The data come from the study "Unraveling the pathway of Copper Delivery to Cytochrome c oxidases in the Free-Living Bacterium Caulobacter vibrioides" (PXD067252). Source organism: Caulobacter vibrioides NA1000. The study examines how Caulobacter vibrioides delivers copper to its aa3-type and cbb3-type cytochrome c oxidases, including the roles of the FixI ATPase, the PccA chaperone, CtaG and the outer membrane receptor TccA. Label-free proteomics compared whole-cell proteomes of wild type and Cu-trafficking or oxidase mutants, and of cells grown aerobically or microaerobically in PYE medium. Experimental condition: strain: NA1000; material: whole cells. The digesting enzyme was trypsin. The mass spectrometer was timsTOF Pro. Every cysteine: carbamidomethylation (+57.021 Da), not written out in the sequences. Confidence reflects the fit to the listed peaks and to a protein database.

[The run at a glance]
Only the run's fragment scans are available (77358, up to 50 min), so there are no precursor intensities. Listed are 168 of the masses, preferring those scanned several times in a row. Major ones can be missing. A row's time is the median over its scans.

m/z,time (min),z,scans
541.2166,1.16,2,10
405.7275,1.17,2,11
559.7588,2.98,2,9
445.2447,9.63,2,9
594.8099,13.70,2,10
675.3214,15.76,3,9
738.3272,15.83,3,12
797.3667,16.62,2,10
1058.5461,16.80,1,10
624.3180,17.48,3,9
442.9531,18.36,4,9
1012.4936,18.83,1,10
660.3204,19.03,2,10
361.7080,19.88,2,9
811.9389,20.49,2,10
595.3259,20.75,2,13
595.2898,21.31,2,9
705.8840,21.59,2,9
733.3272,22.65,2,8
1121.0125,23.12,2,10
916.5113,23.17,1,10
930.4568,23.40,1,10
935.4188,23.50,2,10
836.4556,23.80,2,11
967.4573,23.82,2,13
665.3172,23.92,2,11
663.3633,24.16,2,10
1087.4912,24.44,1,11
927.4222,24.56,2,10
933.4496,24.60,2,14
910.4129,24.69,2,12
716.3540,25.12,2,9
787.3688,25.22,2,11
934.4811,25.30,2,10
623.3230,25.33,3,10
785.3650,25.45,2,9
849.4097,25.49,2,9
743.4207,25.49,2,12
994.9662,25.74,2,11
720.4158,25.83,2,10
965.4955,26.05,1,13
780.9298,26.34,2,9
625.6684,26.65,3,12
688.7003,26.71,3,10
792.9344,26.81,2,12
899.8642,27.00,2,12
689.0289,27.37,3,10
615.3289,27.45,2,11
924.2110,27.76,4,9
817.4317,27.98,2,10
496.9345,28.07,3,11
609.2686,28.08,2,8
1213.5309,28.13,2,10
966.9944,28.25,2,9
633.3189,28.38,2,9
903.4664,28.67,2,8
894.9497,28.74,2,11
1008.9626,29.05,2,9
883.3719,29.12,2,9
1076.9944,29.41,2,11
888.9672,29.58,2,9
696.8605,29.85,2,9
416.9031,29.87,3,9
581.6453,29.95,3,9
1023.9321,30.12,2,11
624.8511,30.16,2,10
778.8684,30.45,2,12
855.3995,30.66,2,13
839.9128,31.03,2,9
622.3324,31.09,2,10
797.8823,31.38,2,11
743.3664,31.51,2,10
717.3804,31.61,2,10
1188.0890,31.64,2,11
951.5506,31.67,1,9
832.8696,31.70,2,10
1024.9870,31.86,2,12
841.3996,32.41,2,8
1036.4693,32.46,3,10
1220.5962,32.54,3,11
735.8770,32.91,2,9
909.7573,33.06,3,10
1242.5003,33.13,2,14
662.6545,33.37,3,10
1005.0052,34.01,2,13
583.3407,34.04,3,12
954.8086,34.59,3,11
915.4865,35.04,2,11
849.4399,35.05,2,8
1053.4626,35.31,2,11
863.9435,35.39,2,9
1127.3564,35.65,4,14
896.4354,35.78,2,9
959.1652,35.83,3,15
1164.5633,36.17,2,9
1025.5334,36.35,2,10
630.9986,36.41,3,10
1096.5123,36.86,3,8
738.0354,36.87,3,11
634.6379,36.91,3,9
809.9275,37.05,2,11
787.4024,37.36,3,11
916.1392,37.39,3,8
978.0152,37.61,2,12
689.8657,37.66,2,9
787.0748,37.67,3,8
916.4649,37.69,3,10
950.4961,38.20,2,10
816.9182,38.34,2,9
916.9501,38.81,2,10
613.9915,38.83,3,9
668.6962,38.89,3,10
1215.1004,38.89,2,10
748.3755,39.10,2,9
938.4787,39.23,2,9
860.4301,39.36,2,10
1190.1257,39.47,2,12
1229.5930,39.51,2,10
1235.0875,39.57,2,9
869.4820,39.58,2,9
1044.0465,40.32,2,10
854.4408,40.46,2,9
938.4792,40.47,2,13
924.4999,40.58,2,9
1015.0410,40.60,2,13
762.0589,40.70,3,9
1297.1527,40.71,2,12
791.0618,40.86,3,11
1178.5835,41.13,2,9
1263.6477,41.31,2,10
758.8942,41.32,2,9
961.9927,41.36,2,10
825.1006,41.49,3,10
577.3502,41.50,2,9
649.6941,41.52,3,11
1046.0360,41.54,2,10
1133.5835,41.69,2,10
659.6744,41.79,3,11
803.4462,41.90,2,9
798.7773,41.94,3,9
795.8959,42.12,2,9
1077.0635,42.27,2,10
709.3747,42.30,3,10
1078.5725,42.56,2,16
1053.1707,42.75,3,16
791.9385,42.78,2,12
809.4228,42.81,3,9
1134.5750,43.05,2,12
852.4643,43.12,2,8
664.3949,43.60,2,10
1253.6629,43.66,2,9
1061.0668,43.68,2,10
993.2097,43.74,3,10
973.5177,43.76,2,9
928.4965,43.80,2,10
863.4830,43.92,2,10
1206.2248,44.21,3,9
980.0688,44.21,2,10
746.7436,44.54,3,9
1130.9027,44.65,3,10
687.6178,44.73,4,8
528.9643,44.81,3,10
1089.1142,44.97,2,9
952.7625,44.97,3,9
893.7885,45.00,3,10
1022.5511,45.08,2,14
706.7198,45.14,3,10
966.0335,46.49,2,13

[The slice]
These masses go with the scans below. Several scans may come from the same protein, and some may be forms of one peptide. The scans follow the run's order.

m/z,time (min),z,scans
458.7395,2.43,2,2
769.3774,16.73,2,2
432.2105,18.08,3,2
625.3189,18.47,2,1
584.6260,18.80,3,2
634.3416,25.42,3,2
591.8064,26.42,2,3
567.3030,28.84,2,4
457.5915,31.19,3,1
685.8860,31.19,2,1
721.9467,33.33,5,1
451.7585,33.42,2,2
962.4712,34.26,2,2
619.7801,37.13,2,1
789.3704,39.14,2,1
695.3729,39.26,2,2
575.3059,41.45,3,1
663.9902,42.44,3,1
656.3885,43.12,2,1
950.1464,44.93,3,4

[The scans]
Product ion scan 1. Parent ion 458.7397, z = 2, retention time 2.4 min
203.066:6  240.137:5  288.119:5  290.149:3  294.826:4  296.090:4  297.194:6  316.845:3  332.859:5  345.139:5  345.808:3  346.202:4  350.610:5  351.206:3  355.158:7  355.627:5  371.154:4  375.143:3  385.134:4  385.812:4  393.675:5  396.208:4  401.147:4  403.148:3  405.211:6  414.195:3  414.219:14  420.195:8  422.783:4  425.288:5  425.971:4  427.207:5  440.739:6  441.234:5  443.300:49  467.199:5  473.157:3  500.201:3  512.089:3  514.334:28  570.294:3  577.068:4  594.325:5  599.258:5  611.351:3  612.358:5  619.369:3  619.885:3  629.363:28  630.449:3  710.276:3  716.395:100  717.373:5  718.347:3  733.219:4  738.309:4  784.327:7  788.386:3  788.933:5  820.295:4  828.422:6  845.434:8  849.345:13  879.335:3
Top hit: AESDAPAKK
Posterior probability: 0.99
From: DNA topoisomerase 1 (topA, A0A0H3CA12)
Explained peaks:
203.066  int SD
240.137  int APA
288.119  b3
297.194  int PAK
371.154  int SDAP
385.134  b4-H2O
403.148  b4
414.219  y8-H2O^2+
425.288  y4-H2O
443.300  y4
514.334  y5
611.351  y6-H2O
629.363  y6
716.395  y7
828.422  y8-NH3
845.434  y8

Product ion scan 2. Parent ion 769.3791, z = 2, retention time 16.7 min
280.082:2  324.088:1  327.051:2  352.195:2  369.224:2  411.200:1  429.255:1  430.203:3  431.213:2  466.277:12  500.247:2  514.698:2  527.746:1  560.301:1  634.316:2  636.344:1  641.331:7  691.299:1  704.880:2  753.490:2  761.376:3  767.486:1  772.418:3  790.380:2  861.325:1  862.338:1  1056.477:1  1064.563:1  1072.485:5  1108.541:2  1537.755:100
Top hit: SRADQHFTEPPPR
Posterior probability: 0.90
From: DNA topoisomerase 1 (topA, A0A0H3CA12)
Explained peaks:
352.195  y3-NH3
369.224  y3
430.203  b4
466.277  y4
527.746  b9-H2O^2+
1072.485  b9
1108.541  y9
1537.755  prec

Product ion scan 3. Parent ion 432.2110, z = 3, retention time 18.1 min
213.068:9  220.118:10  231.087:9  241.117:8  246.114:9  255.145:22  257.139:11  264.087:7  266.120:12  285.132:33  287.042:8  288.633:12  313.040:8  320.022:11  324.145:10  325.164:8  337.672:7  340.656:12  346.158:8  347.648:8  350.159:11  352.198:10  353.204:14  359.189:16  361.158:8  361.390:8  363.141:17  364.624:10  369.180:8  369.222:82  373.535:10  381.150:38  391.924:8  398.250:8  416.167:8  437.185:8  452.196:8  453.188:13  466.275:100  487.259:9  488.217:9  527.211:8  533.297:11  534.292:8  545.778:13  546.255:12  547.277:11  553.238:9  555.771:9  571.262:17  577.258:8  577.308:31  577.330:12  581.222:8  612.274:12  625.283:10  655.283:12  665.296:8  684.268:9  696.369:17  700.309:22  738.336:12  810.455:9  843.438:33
Top hit: ADQHFTEPPPR
Posterior probability: 0.99
From: DNA topoisomerase 1 (topA, A0A0H3CA12)
Explained peaks:
255.145  y2-NH3
352.198  y3-NH3
369.222  y3
381.150  int DQH
452.196  b4
466.275  y4
545.778  y9-H2O^2+
577.308  y5-H2O
696.369  y6
700.309  b6
843.438  y7

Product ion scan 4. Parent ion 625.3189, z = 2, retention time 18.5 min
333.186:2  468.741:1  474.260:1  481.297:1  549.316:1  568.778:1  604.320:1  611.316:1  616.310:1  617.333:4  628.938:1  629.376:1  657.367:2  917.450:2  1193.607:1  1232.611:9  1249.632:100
Top hit: RTIASQMESAR
Posterior probability: 0.60
From: DNA topoisomerase 1 (topA, A0A0H3CA12), if the peptide is right
Explained peaks:
333.186  y3
616.310  prec-H2O^2+
629.376  a6
657.367  b6
917.450  b8
1249.632  prec

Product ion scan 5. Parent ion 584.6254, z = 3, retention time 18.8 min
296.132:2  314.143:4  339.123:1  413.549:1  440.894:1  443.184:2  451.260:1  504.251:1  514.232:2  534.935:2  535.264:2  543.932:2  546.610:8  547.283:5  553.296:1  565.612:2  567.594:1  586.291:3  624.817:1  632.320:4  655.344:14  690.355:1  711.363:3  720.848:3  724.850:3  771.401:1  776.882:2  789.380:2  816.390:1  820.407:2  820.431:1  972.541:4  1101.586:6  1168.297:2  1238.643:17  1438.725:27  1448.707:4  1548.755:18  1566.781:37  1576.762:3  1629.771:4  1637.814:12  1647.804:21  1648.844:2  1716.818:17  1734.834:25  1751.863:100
Top hit: NAQEAHEAIRPTAMGR
Posterior probability: 0.99
From: DNA topoisomerase 1 (topA, A0A0H3CA12)
Explained peaks:
296.132  b3-H2O
314.143  b3
443.184  b4
451.260  y8^2+
514.232  b5
535.264  y5
546.610  y15^3+
632.320  y6
655.344  y12^2+
771.401  y7-NH3
789.380  b15^2+
972.541  y9
1101.586  y10
1238.643  y11
1438.725  y13
1548.755  y14-H2O
1566.781  y14
1637.814  y15
1751.863  prec

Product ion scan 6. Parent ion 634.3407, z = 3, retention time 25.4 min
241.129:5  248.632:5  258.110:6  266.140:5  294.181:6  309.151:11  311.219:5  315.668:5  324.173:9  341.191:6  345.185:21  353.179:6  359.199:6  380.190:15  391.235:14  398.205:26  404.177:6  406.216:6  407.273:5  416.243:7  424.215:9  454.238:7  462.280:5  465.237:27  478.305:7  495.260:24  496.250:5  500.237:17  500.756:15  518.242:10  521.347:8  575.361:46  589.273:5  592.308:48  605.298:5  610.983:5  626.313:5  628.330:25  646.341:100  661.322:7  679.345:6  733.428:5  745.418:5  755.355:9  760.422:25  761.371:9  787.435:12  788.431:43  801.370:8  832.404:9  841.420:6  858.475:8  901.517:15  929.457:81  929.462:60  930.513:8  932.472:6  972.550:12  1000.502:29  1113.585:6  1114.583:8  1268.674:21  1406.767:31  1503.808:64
Top hit: APASAPPPVLAPADPHAGHK
Posterior probability: 0.98
From: Copper resistance protein B (CCNA_01016, A0A0H3C699)
Explained peaks:
294.181  int PPV
309.151  b4-H2O
324.173  y3-NH3
341.191  y3
380.190  b5-H2O
391.235  int PPPV
398.205  b5
465.237  y9^2+
478.305  int PPVLA
495.260  b6
500.237  int PHAGH
500.756  y10^2+
575.361  int PPPVLA
589.273  int PADPHA
592.308  b7
628.330  prec-H2O^3+
646.341  y6
761.371  y7
788.431  b9
832.404  y8
901.517  b10
929.457  y9
972.550  b11
1000.502  y10
1113.585  y11
1114.583  y11 iso1
1406.767  y14
1503.808  y15

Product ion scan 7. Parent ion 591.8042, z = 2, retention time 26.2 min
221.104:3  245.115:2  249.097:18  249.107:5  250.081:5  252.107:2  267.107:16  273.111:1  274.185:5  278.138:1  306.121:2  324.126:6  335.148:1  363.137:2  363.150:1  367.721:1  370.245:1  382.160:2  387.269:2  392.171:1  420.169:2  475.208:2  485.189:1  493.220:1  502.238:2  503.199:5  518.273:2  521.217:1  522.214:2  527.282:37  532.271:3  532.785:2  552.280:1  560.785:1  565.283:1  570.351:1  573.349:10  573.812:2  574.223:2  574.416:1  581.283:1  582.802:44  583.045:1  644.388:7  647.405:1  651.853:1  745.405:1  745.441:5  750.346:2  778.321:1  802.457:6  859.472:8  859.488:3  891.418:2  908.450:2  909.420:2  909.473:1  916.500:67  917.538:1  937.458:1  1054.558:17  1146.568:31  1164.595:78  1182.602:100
Top hit: EHGGGTAWIVR
Posterior probability: 0.99
From: Copper resistance protein B (CCNA_01016, A0A0H3C699)
Explained peaks:
249.097  b2-H2O
252.107  int HGG
267.107  b2
274.185  y2
306.121  b3-H2O
324.126  b3
363.137  b4-H2O
370.245  y3-NH3
387.269  y3
420.169  b5-H2O
518.273  y10-H2O^2+
521.217  b6-H2O
527.282  y10^2+
573.349  y4
582.802  prec-H2O^2+
644.388  y5
745.441  y6
778.321  b8-H2O
802.457  y7
859.472  y8
891.418  b9-H2O
909.420  b9
916.500  y9
1182.602  prec

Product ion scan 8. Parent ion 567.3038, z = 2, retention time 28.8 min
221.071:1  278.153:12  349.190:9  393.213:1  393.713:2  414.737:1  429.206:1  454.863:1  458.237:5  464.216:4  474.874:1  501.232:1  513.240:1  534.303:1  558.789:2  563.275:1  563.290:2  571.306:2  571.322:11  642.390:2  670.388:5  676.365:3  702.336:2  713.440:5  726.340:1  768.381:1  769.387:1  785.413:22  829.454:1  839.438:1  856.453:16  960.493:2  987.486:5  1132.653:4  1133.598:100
Top hit: RVSDIVDAMK
Posterior probability: 0.99
From: DNA topoisomerase 1 (topA, A0A0H3CA12)
Explained peaks:
278.153  y2
349.190  y3
393.213  b7^2+
458.237  b4
464.216  y4
558.789  prec-NH3^2+
563.290  y5
571.322  b5
642.390  a6
670.388  b6
676.365  y6
768.381  b7-NH3
785.413  b7
839.438  b8-NH3
856.453  b8
987.486  b9
1133.598  prec

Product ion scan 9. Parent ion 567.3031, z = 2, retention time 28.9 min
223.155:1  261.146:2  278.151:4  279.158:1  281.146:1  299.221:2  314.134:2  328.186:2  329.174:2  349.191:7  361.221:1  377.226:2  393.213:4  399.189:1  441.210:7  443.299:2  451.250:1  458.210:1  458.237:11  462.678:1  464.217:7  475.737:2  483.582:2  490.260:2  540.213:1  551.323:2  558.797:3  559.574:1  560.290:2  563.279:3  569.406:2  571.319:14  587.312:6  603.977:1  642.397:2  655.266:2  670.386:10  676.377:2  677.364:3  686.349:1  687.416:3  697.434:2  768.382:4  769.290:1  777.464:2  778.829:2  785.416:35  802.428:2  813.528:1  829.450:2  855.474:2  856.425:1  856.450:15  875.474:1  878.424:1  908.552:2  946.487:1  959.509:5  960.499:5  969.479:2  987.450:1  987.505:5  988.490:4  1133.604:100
Same precursor as scan 8 and at about the same time. Recurring here: that scan's b7^2+, b8, b9, y2, y3, y4, y5 and y6.
Top hit: RVSDIVDAMK
Posterior probability: 0.99
From: DNA topoisomerase 1 (topA, A0A0H3CA12)
Explained peaks:
278.151  y2
328.186  int DIV
349.191  y3
393.213  b7^2+
441.210  b4-NH3
458.237  b4
464.217  y4
558.797  prec-NH3^2+
563.279  y5
571.319  b5
642.397  a6
670.386  b6
676.377  y6
768.382  b7-NH3
785.416  b7
856.450  b8
878.424  y8
969.479  b9-H2O
987.505  b9
1133.604  prec

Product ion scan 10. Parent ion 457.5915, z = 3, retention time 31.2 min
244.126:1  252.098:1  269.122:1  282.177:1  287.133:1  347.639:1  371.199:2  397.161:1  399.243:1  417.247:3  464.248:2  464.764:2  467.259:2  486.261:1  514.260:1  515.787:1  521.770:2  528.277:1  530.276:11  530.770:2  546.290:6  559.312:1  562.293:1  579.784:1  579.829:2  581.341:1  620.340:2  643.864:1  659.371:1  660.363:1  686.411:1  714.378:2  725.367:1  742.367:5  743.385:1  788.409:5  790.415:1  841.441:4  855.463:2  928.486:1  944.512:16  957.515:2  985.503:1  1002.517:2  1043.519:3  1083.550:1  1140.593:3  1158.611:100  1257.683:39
Top hit: LVVDRELEIER
Posterior probability: 0.99
From: DNA topoisomerase 1 (topA, A0A0H3CA12)
Explained peaks:
287.133  y2-NH3
417.247  y3
464.248  y7-NH3^2+
514.260  int DREL
528.277  y4-H2O
530.276  y8^2+
546.290  y4
620.340  y10-H2O^2+
659.371  y5
788.409  y6
944.512  y7
1140.593  y9-H2O
1158.611  y9
1257.683  y10

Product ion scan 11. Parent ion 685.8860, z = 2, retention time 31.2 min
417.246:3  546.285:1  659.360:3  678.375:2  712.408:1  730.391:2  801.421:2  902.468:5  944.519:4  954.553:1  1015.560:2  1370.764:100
Same neutral mass as scan 10, at another charge and at about the same time. Recurring here: scan 10's y3, y4, y5 and y7.
Top hit: LVVDRELEIER
Posterior probability: 0.90
From: DNA topoisomerase 1 (topA, A0A0H3CA12)
Explained peaks:
417.246  y3
546.285  y4
659.360  y5
712.408  b6
944.519  y7
1370.764  prec
Looks chimeric with: SGVILTAAGQEAVR [z=2] - y7 730.391, y8 801.421, y9 902.468, y10 1015.560

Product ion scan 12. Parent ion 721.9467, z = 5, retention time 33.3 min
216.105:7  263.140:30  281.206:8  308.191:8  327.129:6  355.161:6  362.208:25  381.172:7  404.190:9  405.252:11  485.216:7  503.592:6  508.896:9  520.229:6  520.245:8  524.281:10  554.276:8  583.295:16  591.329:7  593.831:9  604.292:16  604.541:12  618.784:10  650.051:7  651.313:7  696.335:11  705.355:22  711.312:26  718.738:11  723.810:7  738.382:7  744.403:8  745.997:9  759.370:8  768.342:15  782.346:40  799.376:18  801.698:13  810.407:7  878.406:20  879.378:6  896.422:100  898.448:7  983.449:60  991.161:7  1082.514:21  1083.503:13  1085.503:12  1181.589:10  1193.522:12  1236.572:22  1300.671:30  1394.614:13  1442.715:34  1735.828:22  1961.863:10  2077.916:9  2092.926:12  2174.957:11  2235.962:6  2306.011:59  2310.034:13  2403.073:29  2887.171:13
Top hit: MPGPEQAAPQADPHAGHHMHHAPPPIPTDHAAER
Posterior probability: 0.90
From: Copper resistance protein B (CCNA_01016, A0A0H3C699)
Explained peaks:
355.161  int PEQ
405.252  int PPPI
503.592  y14^3+
583.295  y5
711.312  b7
782.346  b8
799.376  y7
801.698  b23^3+
878.406  y8-H2O
879.378  y8-NH3
896.422  y8
1193.522  b12
1300.671  y12
2306.011  b22
2403.073  b23
Looks chimeric with: YVVVDYDTSGGLR [z=2] - b2 263.140, b3 362.208, y7 705.355, y9 983.449, y10 1082.514

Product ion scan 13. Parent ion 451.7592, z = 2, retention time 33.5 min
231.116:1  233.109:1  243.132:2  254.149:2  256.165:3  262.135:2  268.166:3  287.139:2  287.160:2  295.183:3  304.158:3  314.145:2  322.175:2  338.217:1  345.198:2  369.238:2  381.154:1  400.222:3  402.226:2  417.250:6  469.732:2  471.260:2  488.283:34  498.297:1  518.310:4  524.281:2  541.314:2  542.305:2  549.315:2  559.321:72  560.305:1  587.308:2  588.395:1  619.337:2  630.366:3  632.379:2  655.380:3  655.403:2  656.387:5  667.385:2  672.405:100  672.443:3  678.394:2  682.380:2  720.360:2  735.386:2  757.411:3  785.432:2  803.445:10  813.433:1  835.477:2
Top hit: VMLAALER
Posterior probability: 0.99
From: Aminotransferase class I family protein (CCNA_02244, A0A0H3C9C3)
Explained peaks:
231.116  b2
243.132  int LE
256.165  int LAA
287.139  y2-NH3
400.222  y3-NH3
402.226  y7^2+
417.250  y3
471.260  y4-NH3
488.283  y4
541.314  y5-H2O
559.321  y5
655.380  y6-NH3
672.405  y6
785.432  y7-H2O
803.445  y7

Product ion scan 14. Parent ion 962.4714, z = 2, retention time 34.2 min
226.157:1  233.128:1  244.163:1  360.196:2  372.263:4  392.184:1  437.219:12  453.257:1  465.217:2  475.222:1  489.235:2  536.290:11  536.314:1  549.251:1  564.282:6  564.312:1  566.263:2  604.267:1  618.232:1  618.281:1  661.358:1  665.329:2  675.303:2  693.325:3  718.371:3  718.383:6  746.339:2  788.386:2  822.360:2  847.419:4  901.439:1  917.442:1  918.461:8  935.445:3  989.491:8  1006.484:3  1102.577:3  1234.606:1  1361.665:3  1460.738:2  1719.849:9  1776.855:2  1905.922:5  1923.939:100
Top hit: FGPYVEELAAEGSSDKPK
Posterior probability: 0.99
From: DNA topoisomerase 1 (topA, A0A0H3CA12)
Explained peaks:
226.157  y2-H2O
244.163  y2
372.263  y3
392.184  int YVE
437.219  a4
465.217  b4
489.235  int PYVE
536.290  a5
564.282  b5
618.281  int PYVEE
661.358  y6
665.329  a6
675.303  b6-H2O
693.325  b6
718.371  y7
822.360  b7
847.419  y8
901.439  y9-NH3
917.442  b8-H2O
918.461  y9
935.445  b8
989.491  y10
1006.484  b9
1102.577  y11
1719.849  y16
1776.855  y17
1923.939  prec

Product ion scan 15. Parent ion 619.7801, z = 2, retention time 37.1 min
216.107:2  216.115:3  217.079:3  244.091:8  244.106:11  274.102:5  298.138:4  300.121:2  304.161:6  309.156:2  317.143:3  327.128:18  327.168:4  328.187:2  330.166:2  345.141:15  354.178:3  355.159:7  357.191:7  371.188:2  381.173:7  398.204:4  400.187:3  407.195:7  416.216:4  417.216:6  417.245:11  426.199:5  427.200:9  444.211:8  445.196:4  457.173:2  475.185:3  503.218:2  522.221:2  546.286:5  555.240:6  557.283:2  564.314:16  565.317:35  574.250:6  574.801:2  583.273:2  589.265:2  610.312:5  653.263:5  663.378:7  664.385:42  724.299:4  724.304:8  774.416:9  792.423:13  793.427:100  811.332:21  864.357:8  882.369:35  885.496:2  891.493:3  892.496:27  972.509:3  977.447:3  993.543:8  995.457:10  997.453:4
Top hit: GWIASAMDMEK
Posterior probability: 0.99
From: DNA topoisomerase 1 (topA, A0A0H3CA12)
Explained peaks:
216.115  a2
244.106  b2
357.191  b3
407.195  y3
522.221  y4
653.263  y5
724.299  y6
811.332  y7
864.357  y8-H2O
882.369  y8
977.447  y9-H2O
995.457  y9
Looks chimeric with: AGDTVEVFLER [z=2] - b3 244.091, y2 304.161, b4 345.141, y3 417.245, b5 444.211, y4 564.314, y5 663.378, y6 792.423, y7 891.493

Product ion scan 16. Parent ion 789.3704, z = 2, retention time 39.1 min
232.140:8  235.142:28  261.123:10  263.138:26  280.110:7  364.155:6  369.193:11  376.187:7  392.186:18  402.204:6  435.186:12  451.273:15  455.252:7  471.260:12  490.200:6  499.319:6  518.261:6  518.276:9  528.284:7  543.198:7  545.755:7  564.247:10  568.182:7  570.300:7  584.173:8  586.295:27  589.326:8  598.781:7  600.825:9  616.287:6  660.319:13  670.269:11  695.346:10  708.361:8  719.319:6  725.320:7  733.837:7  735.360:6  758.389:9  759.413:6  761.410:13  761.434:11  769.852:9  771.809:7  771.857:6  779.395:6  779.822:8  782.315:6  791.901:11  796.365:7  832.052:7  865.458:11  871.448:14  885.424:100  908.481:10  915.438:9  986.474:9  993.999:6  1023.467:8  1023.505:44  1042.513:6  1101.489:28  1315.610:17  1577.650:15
Top hit: YVEYDFTAALEEK
Posterior probability: 0.99
From: DNA topoisomerase 1 (topA, A0A0H3CA12)
Explained peaks:
235.142  a2
263.138  b2
364.155  int DFT
392.186  b3
518.276  y4
589.326  y5
670.269  b5
761.410  y7
908.481  y8
1023.505  y9
1315.610  y11

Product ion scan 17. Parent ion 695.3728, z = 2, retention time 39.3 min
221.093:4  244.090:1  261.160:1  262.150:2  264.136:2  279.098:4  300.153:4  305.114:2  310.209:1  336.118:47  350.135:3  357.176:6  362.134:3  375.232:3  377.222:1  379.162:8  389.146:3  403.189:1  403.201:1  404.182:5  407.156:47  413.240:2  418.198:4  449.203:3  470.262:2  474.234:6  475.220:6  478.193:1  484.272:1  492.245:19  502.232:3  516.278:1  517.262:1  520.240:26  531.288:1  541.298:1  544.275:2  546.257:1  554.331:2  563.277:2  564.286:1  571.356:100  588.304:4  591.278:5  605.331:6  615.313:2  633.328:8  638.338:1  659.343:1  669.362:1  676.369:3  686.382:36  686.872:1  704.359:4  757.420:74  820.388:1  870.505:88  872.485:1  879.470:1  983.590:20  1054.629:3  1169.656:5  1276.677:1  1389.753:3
Top hit: GYDAILADPVLSR
Posterior probability: 0.99
From: Aminotransferase class I family protein (CCNA_02244, A0A0H3C9C3)
Explained peaks:
221.093  b2
262.150  y2
279.098  int YD
300.153  int DAI
336.118  b3
350.135  int YDA
375.232  y3
379.162  a4
389.146  b4-H2O
407.156  b4
413.240  int DAIL
492.245  a5
502.232  b5-H2O
520.240  b5
554.331  y5-NH3
571.356  y5
605.331  a6
615.313  b6-H2O
633.328  b6
669.362  y6-NH3
676.369  a7
686.382  y6
704.359  b7
757.420  y7
870.505  y8
983.590  y9
1054.629  y10
1169.656  y11

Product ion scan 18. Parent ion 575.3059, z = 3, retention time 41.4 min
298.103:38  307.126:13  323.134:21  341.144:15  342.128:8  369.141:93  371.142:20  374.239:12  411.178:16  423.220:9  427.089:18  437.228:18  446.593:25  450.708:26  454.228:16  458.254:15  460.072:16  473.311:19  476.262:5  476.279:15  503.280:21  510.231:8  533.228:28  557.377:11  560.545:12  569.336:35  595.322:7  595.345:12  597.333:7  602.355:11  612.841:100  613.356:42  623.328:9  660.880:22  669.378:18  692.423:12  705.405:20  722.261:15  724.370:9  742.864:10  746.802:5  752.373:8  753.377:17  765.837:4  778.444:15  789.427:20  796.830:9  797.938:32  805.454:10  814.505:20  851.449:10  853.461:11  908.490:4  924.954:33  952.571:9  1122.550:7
Top hit: EGEAISWHVLEVLNK
Posterior probability: 0.99
From: DNA topoisomerase 1 (topA, A0A0H3CA12)
Explained peaks:
298.103  b3-H2O
369.141  b4-H2O
374.239  y3
411.178  int SWH
473.311  y4
476.279  y8^2+
602.355  y5
612.841  y10^2+
660.880  y11-NH3^2+
669.378  y11^2+
789.427  y14-NH3^2+
797.938  y14^2+
814.505  y7
1122.550  b10

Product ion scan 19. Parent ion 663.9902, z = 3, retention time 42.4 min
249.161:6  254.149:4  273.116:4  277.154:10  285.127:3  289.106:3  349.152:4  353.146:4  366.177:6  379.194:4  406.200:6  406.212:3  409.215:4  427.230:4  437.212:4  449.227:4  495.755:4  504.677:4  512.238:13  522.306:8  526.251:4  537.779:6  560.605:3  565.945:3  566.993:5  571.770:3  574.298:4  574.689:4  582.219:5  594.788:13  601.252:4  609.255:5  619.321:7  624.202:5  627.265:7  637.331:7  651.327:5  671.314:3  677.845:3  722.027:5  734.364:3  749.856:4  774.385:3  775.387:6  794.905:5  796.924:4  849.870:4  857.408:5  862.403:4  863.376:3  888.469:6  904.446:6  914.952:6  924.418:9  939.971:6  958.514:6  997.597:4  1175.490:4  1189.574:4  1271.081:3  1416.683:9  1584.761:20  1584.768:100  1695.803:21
Top hit: YLEPADIDDALHDIYAR
Posterior probability: 0.99
From: RpoE-family sigma factor (CCNA_00596, A0A0H3C440)
Explained peaks:
249.161  a2
277.154  b2
366.177  int LHD
406.200  b3
409.215  y3
437.212  int DALH
512.238  int PADID
522.306  y4
574.298  b5
594.788  y10^2+
619.321  y5-H2O
627.265  int PADIDD
637.331  y5
651.327  y11^2+
671.314  b6-H2O
774.385  y6
857.408  y15^2+
958.514  y8
1416.683  y12
1584.768  y14
1695.803  y15-H2O

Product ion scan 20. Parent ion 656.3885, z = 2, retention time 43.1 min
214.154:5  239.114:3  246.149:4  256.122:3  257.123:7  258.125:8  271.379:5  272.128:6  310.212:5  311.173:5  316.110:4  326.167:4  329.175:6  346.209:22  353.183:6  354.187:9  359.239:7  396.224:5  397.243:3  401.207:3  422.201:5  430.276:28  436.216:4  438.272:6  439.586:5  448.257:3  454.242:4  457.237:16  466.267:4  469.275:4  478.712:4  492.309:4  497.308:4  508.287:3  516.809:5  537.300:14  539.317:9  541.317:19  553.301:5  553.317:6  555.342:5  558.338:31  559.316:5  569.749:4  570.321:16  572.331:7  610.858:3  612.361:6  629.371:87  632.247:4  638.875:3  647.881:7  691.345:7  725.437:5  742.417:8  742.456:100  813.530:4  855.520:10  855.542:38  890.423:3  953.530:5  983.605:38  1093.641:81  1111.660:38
Top hit: TVQQLLAQALAR
Posterior probability: 0.99
From: RpoE-family sigma factor (CCNA_00596, A0A0H3C440)
Explained peaks:
257.123  int QQ
311.173  b3-H2O
329.175  b3
359.239  y3
430.276  y4
457.237  b4
469.275  int VQQL
492.309  y9^2+
541.317  y5-NH3
553.301  b5-NH3
558.338  y5
570.321  b5
629.371  y6
647.881  prec-NH3^2+
725.437  y7-NH3
742.456  y7
855.542  y8
953.530  b9
983.605  y9
1111.660  y10

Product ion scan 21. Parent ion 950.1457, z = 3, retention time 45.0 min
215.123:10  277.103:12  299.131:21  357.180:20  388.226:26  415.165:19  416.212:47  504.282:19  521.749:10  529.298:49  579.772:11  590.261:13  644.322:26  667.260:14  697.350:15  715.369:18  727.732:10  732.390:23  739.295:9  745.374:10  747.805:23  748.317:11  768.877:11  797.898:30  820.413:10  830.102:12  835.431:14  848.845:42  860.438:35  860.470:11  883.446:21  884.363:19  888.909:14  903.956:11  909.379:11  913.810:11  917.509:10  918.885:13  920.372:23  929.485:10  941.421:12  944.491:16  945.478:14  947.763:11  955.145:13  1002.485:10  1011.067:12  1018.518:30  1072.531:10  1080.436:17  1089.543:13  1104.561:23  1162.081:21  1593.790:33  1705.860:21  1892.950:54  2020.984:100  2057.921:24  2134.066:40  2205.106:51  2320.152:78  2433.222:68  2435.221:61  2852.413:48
Top hit: TTNVLDALNEALGPHIFPDKGDGSNPR
Posterior probability: 0.90
From: DNA topoisomerase 1 (topA, A0A0H3CA12)
Explained peaks:
299.131  b3-H2O
357.180  int LNE
416.212  b4
521.749  y10^2+
529.298  b5
644.322  b6
697.350  b7-H2O
715.369  b7
768.877  y14^2+
903.956  b17^2+
945.478  y18-NH3^2+
1002.485  y19-NH3^2+
1593.790  y15
2020.984  y19
2134.066  y20
2205.106  y21
2320.152  y22
2433.222  y23

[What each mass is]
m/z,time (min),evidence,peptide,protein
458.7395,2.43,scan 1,AESDAPAKK,topA
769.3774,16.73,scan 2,SRADQHFTEPPPR,topA
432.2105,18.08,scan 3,ADQHFTEPPPR,topA
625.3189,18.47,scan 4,RTIASQMESAR (uncertain),"topA, if the peptide is right"
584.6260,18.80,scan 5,NAQEAHEAIRPTAMGR,topA
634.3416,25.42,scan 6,APASAPPPVLAPADPHAGHK,Copper resistance protein B (A0A0H3C699)
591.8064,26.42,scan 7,EHGGGTAWIVR,Copper resistance protein B (A0A0H3C699)
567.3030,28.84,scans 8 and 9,RVSDIVDAMK,topA
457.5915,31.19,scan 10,LVVDRELEIER,topA
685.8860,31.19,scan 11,LVVDRELEIER,topA
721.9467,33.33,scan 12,MPGPEQAAPQADPHAGHHMHHAPPPIPTDHAAER,Copper resistance protein B (A0A0H3C699)
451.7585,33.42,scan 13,VMLAALER,Aminotransferase class I family protein (A0A0H3C9C3)
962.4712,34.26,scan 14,FGPYVEELAAEGSSDKPK,topA
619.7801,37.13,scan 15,GWIASAMDMEK,topA
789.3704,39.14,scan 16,YVEYDFTAALEEK,topA
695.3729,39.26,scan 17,GYDAILADPVLSR,Aminotransferase class I family protein (A0A0H3C9C3)
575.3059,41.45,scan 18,EGEAISWHVLEVLNK,topA
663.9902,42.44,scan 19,YLEPADIDDALHDIYAR,RpoE-family sigma factor (A0A0H3C440)
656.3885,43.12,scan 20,TVQQLLAQALAR,RpoE-family sigma factor (A0A0H3C440)
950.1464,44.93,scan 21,TTNVLDALNEALGPHIFPDKGDGSNPR,topA

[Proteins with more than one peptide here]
- Scans 1, 2, 3, 5, 8, 9, 10, 11, 14, 15, 16, 18 and 21: 11 peptides of DNA topoisomerase 1 (topA, A0A0H3CA12). These scans cover residues 61-70, 84-98, 176-186, 344-359, 452-464, 525-537, 571-597, 665-682, 689-699 and 852-860 of its 899 residues. Scan 4 may belong here too.
- Scans 6, 7 and 12: 3 peptides of Copper resistance protein B (CCNA_01016, A0A0H3C699). These scans cover residues 34-87 and 104-114 of its 302 residues.
- Scans 13 and 17: 2 peptides of Aminotransferase class I family protein (CCNA_02244, A0A0H3C9C3). These scans cover residues 72-84 and 331-338 of its 425 residues.
- Scans 19 and 20: 2 peptides of RpoE-family sigma factor (CCNA_00596, A0A0H3C440). These scans cover residues 26-42 and 148-159 of its 172 residues.